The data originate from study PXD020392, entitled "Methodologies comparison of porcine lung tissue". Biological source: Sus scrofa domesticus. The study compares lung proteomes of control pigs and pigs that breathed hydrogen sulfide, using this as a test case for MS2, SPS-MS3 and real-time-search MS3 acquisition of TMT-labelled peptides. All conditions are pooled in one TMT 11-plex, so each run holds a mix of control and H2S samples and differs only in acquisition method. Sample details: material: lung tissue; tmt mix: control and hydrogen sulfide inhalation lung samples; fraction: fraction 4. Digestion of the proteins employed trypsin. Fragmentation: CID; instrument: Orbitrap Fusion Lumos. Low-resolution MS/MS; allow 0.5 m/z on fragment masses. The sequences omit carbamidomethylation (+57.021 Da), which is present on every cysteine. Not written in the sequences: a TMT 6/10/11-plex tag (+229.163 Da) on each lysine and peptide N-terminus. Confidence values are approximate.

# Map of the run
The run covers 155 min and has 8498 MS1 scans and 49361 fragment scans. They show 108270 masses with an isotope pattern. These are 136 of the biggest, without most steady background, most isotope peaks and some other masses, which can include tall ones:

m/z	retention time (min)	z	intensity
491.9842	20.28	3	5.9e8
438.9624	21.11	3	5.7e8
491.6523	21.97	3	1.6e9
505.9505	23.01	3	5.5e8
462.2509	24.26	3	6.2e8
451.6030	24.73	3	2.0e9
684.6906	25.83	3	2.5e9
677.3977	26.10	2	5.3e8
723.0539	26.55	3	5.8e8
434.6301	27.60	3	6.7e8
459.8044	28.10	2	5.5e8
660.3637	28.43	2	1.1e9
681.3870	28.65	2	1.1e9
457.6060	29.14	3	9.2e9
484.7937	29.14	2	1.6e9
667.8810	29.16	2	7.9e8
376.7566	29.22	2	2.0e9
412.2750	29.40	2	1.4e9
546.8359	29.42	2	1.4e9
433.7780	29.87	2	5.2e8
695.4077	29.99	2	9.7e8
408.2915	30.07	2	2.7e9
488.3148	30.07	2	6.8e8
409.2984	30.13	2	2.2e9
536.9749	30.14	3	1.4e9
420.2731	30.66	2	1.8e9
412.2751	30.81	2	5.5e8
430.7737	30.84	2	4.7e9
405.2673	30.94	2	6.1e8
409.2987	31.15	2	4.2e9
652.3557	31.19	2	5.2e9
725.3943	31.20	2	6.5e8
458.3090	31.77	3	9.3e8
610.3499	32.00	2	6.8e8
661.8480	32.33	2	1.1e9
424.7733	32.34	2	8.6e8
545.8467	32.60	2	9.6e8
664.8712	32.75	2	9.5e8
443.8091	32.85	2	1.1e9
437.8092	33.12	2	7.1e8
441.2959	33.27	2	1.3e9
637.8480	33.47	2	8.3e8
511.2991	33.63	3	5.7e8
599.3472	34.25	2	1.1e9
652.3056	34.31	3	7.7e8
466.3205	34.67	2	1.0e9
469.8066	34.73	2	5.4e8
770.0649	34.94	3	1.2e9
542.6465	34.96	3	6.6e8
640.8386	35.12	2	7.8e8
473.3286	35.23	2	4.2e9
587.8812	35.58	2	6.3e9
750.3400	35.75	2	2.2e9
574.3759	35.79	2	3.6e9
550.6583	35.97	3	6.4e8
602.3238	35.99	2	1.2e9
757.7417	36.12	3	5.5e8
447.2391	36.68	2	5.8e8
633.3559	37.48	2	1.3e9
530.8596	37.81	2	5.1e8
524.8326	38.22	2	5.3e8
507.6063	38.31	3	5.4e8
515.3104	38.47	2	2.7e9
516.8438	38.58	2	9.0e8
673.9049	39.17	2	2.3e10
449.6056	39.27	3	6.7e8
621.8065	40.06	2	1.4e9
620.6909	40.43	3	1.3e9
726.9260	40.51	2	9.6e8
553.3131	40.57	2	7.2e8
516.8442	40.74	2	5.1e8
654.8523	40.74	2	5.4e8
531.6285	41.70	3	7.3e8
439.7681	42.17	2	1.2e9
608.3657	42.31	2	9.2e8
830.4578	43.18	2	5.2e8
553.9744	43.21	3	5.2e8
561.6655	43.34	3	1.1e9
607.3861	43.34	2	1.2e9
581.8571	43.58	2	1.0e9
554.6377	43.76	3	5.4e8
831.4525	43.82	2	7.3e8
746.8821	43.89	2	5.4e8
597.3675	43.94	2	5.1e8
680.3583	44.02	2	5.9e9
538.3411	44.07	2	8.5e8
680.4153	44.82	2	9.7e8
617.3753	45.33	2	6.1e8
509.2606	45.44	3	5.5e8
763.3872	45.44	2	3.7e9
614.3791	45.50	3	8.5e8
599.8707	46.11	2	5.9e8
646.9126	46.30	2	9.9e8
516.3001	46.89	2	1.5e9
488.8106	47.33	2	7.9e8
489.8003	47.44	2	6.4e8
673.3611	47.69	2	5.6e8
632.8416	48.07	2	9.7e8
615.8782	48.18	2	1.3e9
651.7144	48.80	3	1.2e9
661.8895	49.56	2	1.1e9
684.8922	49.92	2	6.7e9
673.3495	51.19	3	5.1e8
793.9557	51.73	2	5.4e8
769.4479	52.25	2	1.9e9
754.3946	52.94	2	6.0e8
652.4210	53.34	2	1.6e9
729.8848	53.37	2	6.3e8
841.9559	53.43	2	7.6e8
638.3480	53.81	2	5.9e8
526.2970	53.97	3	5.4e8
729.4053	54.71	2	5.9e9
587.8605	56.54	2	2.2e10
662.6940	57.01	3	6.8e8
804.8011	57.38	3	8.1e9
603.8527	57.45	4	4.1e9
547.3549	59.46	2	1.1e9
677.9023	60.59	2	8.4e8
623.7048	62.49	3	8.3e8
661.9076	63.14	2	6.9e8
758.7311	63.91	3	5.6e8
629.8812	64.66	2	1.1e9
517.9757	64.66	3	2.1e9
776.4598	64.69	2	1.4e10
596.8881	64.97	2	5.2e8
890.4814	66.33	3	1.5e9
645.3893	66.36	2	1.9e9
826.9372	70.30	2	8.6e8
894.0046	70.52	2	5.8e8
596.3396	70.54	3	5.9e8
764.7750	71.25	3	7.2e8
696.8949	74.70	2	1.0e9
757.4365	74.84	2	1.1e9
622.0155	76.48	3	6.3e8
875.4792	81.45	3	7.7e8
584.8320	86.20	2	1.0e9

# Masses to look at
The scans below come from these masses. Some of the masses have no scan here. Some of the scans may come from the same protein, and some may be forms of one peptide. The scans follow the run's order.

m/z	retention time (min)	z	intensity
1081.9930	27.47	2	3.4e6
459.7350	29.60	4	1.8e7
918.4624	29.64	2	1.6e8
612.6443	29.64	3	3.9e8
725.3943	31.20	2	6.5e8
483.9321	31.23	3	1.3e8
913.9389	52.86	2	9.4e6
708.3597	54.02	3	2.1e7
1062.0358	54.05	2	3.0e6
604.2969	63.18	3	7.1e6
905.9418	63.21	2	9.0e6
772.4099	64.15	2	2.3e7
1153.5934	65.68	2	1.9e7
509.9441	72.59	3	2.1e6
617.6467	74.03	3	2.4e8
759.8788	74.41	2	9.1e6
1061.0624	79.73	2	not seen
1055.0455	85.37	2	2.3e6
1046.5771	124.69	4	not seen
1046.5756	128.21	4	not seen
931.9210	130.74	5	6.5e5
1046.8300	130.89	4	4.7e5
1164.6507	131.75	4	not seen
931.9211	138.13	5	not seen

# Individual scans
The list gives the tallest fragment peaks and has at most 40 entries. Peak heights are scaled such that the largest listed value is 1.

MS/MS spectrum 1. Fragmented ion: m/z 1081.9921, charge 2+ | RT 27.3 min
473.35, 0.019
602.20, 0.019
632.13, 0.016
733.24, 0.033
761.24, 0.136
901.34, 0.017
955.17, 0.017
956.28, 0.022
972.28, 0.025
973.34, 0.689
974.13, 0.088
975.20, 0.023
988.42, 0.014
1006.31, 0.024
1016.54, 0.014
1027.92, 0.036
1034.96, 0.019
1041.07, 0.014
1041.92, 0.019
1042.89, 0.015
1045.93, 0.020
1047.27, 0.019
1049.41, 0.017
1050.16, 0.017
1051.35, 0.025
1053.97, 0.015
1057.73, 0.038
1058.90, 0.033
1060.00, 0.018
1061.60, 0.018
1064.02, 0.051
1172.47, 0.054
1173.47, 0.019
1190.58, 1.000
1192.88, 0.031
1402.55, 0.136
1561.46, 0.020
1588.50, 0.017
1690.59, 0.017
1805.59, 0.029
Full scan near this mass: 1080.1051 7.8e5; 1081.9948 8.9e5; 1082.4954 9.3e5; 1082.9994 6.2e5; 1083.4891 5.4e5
Fragment annotation: 602.20 = y5 | 1006.31 = y9 | 1190.58 = y11 +PS | 1402.55 = y13 +PD | 1805.59 = y17 | 761.24 = b5 | 973.34 = b7 +PD | 1561.46 = b13 | 1690.59 = b14 +E | 1172.47 = y11-H2O | 956.28 = b7-NH3 | 733.24 = a5
Rank 1: QGCGEPDPSSTSEEQVAR
Assignment confidence: 0.90
Not ruled out: none
From: Bcl-2 homologous antagonist/killer (BAK1, A0A0B8RT71)

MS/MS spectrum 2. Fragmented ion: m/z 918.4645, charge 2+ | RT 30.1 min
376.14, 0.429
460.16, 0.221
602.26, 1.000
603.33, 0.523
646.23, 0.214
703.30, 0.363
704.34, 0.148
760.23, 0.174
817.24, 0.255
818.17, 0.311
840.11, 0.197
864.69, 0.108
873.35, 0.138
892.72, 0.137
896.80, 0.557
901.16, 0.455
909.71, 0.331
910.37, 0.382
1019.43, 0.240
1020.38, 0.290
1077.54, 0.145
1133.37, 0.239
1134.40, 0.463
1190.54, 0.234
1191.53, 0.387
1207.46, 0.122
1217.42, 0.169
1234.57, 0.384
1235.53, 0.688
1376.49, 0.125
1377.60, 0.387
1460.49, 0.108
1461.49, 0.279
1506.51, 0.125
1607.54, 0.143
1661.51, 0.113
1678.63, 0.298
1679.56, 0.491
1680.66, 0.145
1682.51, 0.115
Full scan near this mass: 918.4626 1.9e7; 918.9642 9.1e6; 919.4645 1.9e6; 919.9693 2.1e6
Fragment annotation: 376.14 = y1 +K | 602.26 = y3 +PE | 703.30 = y4 +T | 817.24 = y5 +N | 1190.54 = y8 +NCV | 1376.49 = y10 +GE | 460.16 = b2 +TE | 646.23 = b4 +GE | 760.23 = b5 +N | 1019.43 = b7 +CV | 1133.37 = b8 +N | 1234.57 = b9 +T | 1460.49 = b11 +PE | 1217.42 = b9-NH3 | 909.71 = parent-H2O²⁺ | 910.37 = parent-NH3²⁺ | 603.33 = y3 13C | 704.34 = y4 13C
Rank 1: TEGENCVNTPEK
Assignment confidence: 0.99
Not ruled out: none
From: Serotransferrin (TF, P09571)

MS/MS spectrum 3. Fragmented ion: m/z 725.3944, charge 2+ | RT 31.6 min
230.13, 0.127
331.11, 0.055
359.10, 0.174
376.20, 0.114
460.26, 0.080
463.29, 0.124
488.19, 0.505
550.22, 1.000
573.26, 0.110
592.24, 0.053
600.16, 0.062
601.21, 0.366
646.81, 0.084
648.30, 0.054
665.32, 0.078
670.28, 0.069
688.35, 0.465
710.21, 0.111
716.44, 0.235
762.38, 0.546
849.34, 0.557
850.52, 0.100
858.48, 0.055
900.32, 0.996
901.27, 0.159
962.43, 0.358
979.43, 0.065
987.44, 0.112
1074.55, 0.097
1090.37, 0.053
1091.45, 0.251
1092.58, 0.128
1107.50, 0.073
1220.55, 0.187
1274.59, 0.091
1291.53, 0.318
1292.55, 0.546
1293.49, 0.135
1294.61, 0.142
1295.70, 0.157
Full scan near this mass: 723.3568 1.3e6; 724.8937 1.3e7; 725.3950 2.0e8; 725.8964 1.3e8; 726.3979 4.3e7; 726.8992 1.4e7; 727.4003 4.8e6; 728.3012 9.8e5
Fragment annotation: 376.20 = y1 +K | 463.29 = y2 +S | 550.22 = y3 +S | 665.32 = y4 +D | 762.38 = y5 +P | 849.34 = y6 +S | 962.43 = y7 +I | 1091.45 = y8 +E | 359.10 = b1 +E | 488.19 = b2 +E | 601.21 = b3 +I | 688.35 = b4 +S | 900.32 = b6 +PD | 987.44 = b7 +S | 1074.55 = b8 +S | 648.30 = y4-NH3 | 670.28 = b4-H2O | 331.11 = a1 | 460.26 = a2 | 573.26 = a3 | 716.44 = parent-H2O²⁺ | 850.52 = y6 13C | 901.27 = b6 13C | 1092.58 = y8 13C
Rank 1: EEISPDSSK
Assignment confidence: 0.99
Not ruled out: none
From: Serotransferrin (TF, P09571)

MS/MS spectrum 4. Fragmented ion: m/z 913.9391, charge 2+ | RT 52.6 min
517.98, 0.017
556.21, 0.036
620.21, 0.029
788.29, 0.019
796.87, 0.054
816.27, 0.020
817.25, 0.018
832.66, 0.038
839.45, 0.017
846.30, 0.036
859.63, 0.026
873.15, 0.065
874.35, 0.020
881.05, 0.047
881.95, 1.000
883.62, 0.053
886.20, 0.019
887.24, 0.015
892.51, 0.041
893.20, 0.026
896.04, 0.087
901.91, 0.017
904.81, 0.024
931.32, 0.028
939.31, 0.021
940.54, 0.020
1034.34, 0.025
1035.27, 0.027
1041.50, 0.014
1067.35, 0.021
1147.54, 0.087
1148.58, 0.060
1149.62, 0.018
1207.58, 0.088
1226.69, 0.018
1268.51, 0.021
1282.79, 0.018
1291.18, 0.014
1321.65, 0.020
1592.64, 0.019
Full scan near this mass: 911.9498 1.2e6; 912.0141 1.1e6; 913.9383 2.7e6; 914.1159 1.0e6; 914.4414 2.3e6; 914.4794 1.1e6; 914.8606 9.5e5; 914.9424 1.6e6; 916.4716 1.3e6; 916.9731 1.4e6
Fragment annotation: 931.32 = y8 | 1207.58 = y10 +FE | 620.21 = b3 +QM(ox)D | 896.04 = b5 +FE | 904.81 = parent-H2O²⁺
Rank 1: QM(ox)DFELLCQNGAR
Assignment confidence: 0.90
Not ruled out: none
From: Serotransferrin (TF, P09571)

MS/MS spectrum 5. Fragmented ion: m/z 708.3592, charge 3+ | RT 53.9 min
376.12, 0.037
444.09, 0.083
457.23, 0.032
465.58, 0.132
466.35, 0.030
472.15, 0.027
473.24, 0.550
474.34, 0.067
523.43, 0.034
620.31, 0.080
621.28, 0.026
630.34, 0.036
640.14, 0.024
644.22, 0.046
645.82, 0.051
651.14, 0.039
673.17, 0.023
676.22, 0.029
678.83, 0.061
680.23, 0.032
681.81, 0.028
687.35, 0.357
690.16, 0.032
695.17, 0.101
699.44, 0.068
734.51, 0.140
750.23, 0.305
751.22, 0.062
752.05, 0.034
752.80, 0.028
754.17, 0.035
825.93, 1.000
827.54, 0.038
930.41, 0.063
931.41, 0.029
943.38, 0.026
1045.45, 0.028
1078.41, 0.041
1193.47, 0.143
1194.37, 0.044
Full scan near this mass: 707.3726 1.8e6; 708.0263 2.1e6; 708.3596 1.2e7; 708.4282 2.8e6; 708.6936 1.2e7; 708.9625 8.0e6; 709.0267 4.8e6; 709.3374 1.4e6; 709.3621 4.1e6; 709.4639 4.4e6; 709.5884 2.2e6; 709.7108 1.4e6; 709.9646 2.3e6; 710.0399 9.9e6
Fragment annotation: 473.24 = y2 +PK | 620.31 = y3 +F | 734.51 = y4 +N | 930.41 = y6 +PV | 465.58 = y6²⁺ | 1045.45 = y7 +D | 523.43 = y7²⁺ | 687.35 = y10²⁺ +PCA | 651.14 = b4 | 750.23 = b5 +V | 1078.41 = b8 +PCA | 1193.47 = b9 +D | 645.82 = b10²⁺ +P | 695.17 = b11²⁺ +V | 825.93 = b13²⁺ +NF | 474.34 = y2 13C | 621.28 = y3 13C | 751.22 = b5 13C | 931.41 = y6 13C | 1194.37 = b9 13C
Rank 1: SSSCVPCADPVNFPK
Assignment confidence: 0.99
Not ruled out: none
From: Serotransferrin (TF, P09571)

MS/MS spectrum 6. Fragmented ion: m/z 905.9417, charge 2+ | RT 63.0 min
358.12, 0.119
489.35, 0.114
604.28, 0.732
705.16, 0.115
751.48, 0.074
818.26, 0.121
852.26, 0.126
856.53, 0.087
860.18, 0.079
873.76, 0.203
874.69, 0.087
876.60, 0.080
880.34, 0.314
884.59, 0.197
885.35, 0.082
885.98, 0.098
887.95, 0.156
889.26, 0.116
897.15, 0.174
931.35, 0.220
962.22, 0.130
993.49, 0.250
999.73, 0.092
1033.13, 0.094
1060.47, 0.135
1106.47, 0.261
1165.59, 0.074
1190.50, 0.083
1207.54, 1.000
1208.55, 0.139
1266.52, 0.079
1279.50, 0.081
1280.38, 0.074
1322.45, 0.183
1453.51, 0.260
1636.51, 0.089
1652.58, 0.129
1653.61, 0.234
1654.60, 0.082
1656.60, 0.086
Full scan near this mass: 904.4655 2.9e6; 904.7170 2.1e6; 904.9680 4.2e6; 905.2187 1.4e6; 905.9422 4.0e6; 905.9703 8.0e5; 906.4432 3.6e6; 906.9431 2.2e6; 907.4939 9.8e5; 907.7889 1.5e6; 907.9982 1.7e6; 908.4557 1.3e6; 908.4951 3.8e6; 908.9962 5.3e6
Relative to scan 4, the neutral mass is about 15.99 Da lighter. Recurring here: scan 4's y8 and y10. Shifted by that mass: scan 4's b5 to 880.34.
Fragment annotation: 705.16 = y6 | 818.26 = y7 +L | 931.35 = y8 +L | 1060.47 = y9 +E | 1207.54 = y10 +F | 1322.45 = y11 +D | 1453.51 = y12 +M | 358.12 = b1 +Q | 489.35 = b2 +M | 751.48 = b4 +DF | 880.34 = b5 +E | 993.49 = b6 +L | 1106.47 = b7 +L | 1266.52 = b8 +C | 1190.50 = y10-NH3 | 852.26 = a5 | 604.28 = b3 or y10²⁺ | 897.15 = parent-H2O²⁺ | 1208.55 = y10 13C
Rank 1: QMDFELLCQNGAR
Assignment confidence: 0.99
Not ruled out: none
From: Serotransferrin (TF, P09571)

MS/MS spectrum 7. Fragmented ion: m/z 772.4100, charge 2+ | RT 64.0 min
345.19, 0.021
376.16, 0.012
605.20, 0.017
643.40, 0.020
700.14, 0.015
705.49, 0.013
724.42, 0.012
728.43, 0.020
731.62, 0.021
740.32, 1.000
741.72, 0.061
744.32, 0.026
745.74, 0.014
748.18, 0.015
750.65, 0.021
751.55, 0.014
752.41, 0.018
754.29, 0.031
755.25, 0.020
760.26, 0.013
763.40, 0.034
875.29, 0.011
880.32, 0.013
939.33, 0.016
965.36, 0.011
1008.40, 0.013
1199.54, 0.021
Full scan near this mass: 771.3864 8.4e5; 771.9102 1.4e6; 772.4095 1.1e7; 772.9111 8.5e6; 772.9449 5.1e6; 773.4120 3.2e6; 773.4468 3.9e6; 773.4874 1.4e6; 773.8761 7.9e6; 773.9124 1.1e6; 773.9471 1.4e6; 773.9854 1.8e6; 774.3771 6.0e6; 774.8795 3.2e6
Fragment annotation: 1199.54 = y9 | 345.19 = b1 +D | 605.20 = b3 +FL | 880.32 = b5 +FQ | 1008.40 = b6 +Q | 763.40 = parent-H2O²⁺
Rank 1: DFLFQQTM(ox)LR
Assignment confidence: 0.90
Not ruled out: none
From: Lactoylglutathione lyase (GLO1, A0A0B8RTN5)

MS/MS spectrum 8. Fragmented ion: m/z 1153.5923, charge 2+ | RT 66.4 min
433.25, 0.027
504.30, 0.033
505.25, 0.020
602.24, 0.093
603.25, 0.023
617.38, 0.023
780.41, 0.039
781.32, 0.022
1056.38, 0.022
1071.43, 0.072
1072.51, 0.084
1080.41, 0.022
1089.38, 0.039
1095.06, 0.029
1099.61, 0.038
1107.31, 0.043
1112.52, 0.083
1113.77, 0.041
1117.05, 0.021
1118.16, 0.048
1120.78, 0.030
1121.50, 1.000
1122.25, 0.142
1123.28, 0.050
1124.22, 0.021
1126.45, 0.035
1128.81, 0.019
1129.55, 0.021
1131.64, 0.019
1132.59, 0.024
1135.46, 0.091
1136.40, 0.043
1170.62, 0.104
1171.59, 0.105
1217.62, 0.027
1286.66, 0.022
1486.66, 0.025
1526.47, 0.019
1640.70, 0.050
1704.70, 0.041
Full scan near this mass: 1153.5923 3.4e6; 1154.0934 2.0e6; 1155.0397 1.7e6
Fragment annotation: 433.25 = y2 +GK | 504.30 = y3 +A | 617.38 = y4 +I | 780.41 = y5 +Y | 1170.62 = y9 | 602.24 = b4 | 1135.46 = b9 | 603.25 = b4 13C | 781.32 = y5 13C | 1136.40 = b9 13C
Rank 1: GEADAM(ox)SLDGGYIYIAGK as its M+1 isotope
Assignment confidence: 0.60
Not ruled out: GEADAM(ox)SLDGGYLYIAGK as its M+1 isotope (0.30)
Leucine and isoleucine cannot be told apart here.
From: Serotransferrin (TF, P09571)

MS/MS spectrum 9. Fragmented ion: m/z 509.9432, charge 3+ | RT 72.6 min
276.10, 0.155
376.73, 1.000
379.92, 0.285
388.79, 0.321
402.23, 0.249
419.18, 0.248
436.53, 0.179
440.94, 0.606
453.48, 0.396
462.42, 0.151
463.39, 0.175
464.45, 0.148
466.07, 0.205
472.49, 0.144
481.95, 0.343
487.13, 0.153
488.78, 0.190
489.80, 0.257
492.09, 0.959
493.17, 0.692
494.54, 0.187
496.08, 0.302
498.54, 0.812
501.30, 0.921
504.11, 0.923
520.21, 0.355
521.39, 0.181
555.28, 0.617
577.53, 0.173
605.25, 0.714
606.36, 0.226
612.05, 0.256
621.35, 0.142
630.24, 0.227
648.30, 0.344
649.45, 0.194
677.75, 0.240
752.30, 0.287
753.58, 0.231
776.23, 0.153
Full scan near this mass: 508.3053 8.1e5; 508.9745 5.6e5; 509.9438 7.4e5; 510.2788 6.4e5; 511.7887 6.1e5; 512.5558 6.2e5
Fragment annotation: 419.18 = y3 +MLR | 520.21 = y4 +T | 648.30 = y5 +Q | 776.23 = y6 +Q | 388.79 = y6²⁺ | 462.42 = y7²⁺ +F | 492.09 = b2 +DF | 605.25 = b3 +L | 752.30 = b4 +F | 440.94 = b5²⁺ +Q | 555.28 = b7²⁺ +QT | 677.75 = b9²⁺ +ML | 630.24 = y5-H2O | 504.11 = parent-H2O³⁺ | 606.36 = b3 13C
Rank 1: DFLFQQTMLR
Assignment confidence: 0.99
Not ruled out: none
From: Lactoylglutathione lyase (GLO1, A0A0B8RTN5)

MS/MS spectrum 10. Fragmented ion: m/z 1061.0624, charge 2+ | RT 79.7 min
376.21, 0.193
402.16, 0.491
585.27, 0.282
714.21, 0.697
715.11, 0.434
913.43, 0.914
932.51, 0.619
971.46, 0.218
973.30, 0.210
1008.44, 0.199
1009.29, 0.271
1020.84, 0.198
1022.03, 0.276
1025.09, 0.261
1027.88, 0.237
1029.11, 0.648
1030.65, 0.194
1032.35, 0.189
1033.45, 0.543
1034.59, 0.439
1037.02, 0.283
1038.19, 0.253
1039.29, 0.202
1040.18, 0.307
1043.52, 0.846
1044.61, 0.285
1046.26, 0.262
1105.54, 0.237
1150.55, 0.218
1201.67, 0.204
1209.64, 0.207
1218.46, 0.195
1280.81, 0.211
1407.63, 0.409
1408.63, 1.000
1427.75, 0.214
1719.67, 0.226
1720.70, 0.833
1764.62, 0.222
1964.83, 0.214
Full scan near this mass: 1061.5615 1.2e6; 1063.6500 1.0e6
Fragment annotation: 1407.63 = y11 | 585.27 = b3 +QNL | 714.21 = b4 +E | 1032.35 = y8-H2O | 1033.45 = y8-NH3 | 1034.59 = y8-NH3 13C
Rank 1: QNLEPLFEQYINDLR
Assignment confidence: 0.55
Not ruled out: none
From: Keratin, type II cytoskeletal 5 (LOC110260665, A0A8D1UVX0) (or a close relative), if the peptide is right

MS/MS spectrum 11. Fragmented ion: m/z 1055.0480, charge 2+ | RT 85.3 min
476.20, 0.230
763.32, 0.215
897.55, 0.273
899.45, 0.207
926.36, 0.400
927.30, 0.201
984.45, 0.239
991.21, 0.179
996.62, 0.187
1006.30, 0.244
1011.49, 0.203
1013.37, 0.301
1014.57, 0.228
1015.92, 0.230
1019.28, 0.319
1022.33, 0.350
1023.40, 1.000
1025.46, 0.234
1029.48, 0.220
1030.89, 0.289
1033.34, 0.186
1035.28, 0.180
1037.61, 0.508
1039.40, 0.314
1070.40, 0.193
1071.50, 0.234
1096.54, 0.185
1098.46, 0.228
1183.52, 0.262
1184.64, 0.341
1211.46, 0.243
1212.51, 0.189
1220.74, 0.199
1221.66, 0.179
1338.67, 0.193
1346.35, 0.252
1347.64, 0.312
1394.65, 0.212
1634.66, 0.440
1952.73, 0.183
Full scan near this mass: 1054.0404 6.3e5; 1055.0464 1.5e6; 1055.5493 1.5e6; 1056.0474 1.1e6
Fragment annotation: 1013.37 = y8 | 1070.40 = y9 +G | 1183.52 = y10 +L | 476.20 = b2 +MD | 763.32 = b5 +SSL | 926.36 = b6 +Y | 1039.40 = b7 +L | 1096.54 = b8 +G | 1011.49 = a7 | 927.30 = b6 13C | 1014.57 = y8 13C
Rank 1: MDSSLYLGYQYVTALR
Assignment confidence: 0.90
Not ruled out: none
From: Serotransferrin (TF, P09571)

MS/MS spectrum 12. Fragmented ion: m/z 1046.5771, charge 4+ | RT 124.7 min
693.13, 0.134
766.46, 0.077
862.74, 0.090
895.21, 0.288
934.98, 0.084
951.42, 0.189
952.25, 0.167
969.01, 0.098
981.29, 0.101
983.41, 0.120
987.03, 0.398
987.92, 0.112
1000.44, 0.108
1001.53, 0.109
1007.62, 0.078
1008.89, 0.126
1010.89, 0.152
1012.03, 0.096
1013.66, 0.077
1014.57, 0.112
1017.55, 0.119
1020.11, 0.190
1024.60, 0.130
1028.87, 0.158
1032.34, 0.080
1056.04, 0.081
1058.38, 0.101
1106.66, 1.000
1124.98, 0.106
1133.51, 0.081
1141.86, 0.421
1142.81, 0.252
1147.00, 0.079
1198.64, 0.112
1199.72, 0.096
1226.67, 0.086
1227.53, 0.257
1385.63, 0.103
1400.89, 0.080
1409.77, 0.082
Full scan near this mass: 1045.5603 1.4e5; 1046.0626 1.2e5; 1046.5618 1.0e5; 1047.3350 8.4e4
Fragment annotation: 1000.44 = y6 | 862.74 = y11²⁺ | 1141.86 = y16²⁺ | 1198.64 = y17²⁺ +L | 1226.67 = y18²⁺ +G | 766.46 = b13²⁺ | 895.21 = b16²⁺ +EAG | 951.42 = b17²⁺ +L | 987.03 = b18²⁺ +A | 1409.77 = b23²⁺ | 983.41 = y6-NH3
Rank 1: EADAVTLDAGLVFEAGLAPYNLKPVVAEFYGQK
Assignment confidence: 0.60
Not ruled out: none
From: Serotransferrin (TF, P09571), if the peptide is right

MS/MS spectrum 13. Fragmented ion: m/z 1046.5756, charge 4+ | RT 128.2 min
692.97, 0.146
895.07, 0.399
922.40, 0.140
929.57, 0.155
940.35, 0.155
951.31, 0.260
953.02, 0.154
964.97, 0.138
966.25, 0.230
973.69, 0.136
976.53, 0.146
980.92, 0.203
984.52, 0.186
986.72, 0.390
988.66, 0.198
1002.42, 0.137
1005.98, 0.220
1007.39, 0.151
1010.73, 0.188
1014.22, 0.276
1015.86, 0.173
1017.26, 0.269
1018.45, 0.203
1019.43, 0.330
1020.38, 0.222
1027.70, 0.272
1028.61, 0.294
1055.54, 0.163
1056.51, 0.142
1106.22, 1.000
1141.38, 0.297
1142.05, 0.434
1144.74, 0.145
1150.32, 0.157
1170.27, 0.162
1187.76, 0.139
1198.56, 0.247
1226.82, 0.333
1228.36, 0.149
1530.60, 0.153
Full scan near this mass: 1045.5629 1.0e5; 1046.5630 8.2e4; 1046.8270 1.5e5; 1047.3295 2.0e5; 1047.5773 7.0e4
Fragment annotation: 1106.22 = y15²⁺ | 1142.05 = y16²⁺ +A | 1198.56 = y17²⁺ +L | 1226.82 = y18²⁺ +G | 929.57 = b7 | 895.07 = b16²⁺ | 986.72 = b18²⁺ +LA
Rank 1: EADAVTLDAGLVFEAGLAPYNLKPVVAEFYGQK
Assignment confidence: 0.60
Not ruled out: none
From: Serotransferrin (TF, P09571), if the peptide is right

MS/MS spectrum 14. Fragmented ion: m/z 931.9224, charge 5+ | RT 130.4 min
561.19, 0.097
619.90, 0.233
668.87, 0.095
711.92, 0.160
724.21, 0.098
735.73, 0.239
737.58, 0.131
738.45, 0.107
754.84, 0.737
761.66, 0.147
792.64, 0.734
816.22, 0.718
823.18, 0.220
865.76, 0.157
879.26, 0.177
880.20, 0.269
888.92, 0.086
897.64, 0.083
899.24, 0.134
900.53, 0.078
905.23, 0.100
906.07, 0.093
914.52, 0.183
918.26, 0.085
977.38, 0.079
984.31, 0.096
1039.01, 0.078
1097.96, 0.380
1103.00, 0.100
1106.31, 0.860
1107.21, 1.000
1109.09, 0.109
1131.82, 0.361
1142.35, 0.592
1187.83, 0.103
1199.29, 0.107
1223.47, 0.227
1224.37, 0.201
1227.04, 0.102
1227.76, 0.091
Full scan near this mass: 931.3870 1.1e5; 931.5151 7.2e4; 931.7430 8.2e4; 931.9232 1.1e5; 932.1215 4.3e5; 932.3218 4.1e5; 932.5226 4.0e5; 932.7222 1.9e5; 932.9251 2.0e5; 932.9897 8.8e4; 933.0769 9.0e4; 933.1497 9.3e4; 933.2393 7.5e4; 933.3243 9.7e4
Fragment annotation: 561.19 = y3 +GQK | 724.21 = y4 +Y | 1106.31 = y15²⁺ | 1227.04 = y18²⁺ +GLA | 823.18 = b12²⁺ | 1103.00 = b17²⁺ | 1223.47 = b20²⁺ +GLA | 1187.83 = b19²⁺ or b7
Rank 1: DKEADAVTLDAGLVFEAGLAPYNLKPVVAEFYGQK
Assignment confidence: 0.60
Not ruled out: none
From: Serotransferrin (TF, P09571), if the peptide is right

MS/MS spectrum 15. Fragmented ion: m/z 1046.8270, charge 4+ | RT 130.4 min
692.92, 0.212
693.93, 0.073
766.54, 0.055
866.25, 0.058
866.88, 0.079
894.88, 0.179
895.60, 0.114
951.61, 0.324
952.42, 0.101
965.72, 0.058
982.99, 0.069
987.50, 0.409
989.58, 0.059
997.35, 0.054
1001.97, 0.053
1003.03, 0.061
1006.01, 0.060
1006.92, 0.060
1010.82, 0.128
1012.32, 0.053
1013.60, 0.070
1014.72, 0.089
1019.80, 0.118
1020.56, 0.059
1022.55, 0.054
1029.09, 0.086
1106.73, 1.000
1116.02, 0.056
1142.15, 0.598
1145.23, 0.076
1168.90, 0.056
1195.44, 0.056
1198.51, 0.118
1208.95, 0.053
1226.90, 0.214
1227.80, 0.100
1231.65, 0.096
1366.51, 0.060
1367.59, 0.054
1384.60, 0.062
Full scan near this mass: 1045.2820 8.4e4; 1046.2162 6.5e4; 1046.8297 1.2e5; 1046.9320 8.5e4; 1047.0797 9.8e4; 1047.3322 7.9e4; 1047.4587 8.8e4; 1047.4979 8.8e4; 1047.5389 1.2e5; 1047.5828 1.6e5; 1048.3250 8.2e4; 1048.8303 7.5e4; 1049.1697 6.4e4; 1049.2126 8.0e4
Fragment annotation: 1106.73 = y15²⁺ | 1142.15 = y16²⁺ +A | 1198.51 = y17²⁺ +L | 1384.60 = b12 | 692.92 = b12²⁺ | 894.88 = b16²⁺ | 951.61 = b17²⁺ +L | 987.50 = b18²⁺ +A
Rank 1: EADAVTLDAGLVFEAGLAPYN(deam)LKPVVAEFYGQK
Assignment confidence: 0.30
Not ruled out: EADAVTLDAGLVFEAGLAPYNLKPVVAEFYGQ(deam)K (0.15); EADAVTLDAGLVFEAGLAPYNLKPVVAEFYGQK as its M+1 isotope (0.10)
From: Serotransferrin (TF, P09571), if the peptide is right

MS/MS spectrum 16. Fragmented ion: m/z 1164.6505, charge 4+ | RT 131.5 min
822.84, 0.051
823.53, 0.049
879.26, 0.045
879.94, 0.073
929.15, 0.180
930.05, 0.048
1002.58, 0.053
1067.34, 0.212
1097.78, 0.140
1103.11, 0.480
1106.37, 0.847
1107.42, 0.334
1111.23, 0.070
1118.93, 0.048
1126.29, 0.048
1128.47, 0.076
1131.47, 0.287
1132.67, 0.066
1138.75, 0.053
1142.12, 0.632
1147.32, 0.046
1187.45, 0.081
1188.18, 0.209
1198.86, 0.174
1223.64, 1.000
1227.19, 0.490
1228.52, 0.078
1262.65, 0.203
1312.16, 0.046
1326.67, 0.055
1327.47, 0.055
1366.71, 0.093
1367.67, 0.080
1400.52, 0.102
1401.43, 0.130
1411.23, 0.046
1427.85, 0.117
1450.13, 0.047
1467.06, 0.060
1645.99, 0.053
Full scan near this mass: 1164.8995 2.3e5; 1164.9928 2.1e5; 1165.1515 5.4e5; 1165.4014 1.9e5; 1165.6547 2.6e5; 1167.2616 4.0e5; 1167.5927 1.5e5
Fragment annotation: 1366.71 = y10 | 1106.37 = y15²⁺ | 1142.12 = y16²⁺ +A | 1227.19 = y18²⁺ +GL | 1326.67 = y20²⁺ +EA | 1400.52 = y21²⁺ +F | 822.84 = b12²⁺ | 929.15 = b14²⁺ +LV | 1002.58 = b15²⁺ +F | 1067.34 = b16²⁺ +E | 1131.47 = b18²⁺ +AG | 1223.64 = b20²⁺ +LA | 1187.45 = b7 or b19²⁺ | 1367.67 = y10 13C
Rank 1: DKEADAVTLDAGLVFEAGLAPYNLKPVVAEFYGQK
Assignment confidence: 0.90
Not ruled out: none
From: Serotransferrin (TF, P09571)

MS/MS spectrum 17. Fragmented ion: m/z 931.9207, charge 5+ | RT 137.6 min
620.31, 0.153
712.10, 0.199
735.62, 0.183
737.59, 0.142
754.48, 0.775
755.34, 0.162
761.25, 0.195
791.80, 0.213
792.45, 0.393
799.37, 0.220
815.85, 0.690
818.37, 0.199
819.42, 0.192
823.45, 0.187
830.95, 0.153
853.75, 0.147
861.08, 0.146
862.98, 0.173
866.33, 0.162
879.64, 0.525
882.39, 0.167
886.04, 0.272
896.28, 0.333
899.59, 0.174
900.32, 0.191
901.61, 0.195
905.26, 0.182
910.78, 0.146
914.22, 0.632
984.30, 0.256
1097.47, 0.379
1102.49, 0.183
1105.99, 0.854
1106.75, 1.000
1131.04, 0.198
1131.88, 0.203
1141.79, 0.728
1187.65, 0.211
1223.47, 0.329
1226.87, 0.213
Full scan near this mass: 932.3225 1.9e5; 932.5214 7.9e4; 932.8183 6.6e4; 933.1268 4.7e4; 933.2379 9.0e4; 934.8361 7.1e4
Same neutral mass as scan 16, in a different charge state, but 6 min later. The peaks in common include that scan's b18²⁺, b20²⁺, y16²⁺ and y18²⁺.
Fragment annotation: 1141.79 = y16²⁺ | 799.37 = y17³⁺ +L | 1226.87 = y18²⁺ +G | 818.37 = y18³⁺ | 879.64 = b13²⁺ | 1102.49 = b17²⁺ | 1131.04 = b18²⁺ +G | 1223.47 = b20²⁺ +LA | 1097.47 = b25³⁺ | 1187.65 = b7 or b19²⁺
Rank 1: DKEADAVTLDAGLVFEAGLAPYNLKPVVAEFYGQK
Assignment confidence: 0.60
Not ruled out: none
From: Serotransferrin (TF, P09571), if the peptide is right

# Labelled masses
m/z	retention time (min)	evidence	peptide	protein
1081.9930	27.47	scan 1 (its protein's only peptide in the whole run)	QGCGEPDPSSTSEEQVAR	BAK1 (rests on one peptide)
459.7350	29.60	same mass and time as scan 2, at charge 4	TEGENCVNTPEK	TF
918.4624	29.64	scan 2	TEGENCVNTPEK	TF
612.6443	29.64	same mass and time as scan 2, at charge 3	TEGENCVNTPEK	TF
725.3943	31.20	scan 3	EEISPDSSK	TF
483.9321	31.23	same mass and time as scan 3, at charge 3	EEISPDSSK	TF
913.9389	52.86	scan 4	QM(ox)DFELLCQNGAR	TF
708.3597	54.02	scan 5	SSSCVPCADPVNFPK	TF
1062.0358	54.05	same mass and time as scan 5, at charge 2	SSSCVPCADPVNFPK	TF
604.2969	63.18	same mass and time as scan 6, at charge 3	QMDFELLCQNGAR	TF
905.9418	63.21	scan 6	QMDFELLCQNGAR	TF
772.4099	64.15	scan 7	DFLFQQTM(ox)LR	GLO1
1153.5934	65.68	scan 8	GEADAM(ox)SLDGGYIYIAGK as its M+1 isotope (I or L uncertain)	TF
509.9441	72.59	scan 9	DFLFQQTMLR	GLO1
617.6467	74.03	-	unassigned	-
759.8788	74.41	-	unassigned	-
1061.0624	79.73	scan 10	QNLEPLFEQYINDLR (uncertain)	Keratin, type II cytoskeletal 5 (A0A8D1UVX0) (or a close relative), if the peptide is right
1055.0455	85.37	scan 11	MDSSLYLGYQYVTALR	TF
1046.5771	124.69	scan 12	EADAVTLDAGLVFEAGLAPYNLKPVVAEFYGQK (uncertain)	TF, if the peptide is right
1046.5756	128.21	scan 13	EADAVTLDAGLVFEAGLAPYNLKPVVAEFYGQK (uncertain)	TF, if the peptide is right
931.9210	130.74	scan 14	DKEADAVTLDAGLVFEAGLAPYNLKPVVAEFYGQK (uncertain)	TF, if the peptide is right
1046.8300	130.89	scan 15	EADAVTLDAGLVFEAGLAPYN(deam)LKPVVAEFYGQK (only a guess)	TF, if the peptide is right
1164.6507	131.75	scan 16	DKEADAVTLDAGLVFEAGLAPYNLKPVVAEFYGQK	TF
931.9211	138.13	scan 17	DKEADAVTLDAGLVFEAGLAPYNLKPVVAEFYGQK (uncertain)	TF, if the peptide is right

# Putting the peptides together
- Scans 2, 3, 4, 5, 6, 8, 11 and 16: 7 peptides of Serotransferrin (TF, P09571). These scans cover residues 53-87, 154-168, 313-328, 332-340, 388-405, 418-429 and 565-577 of its 696 residues. Scans 12, 13, 14, 15 and 17 may belong here too.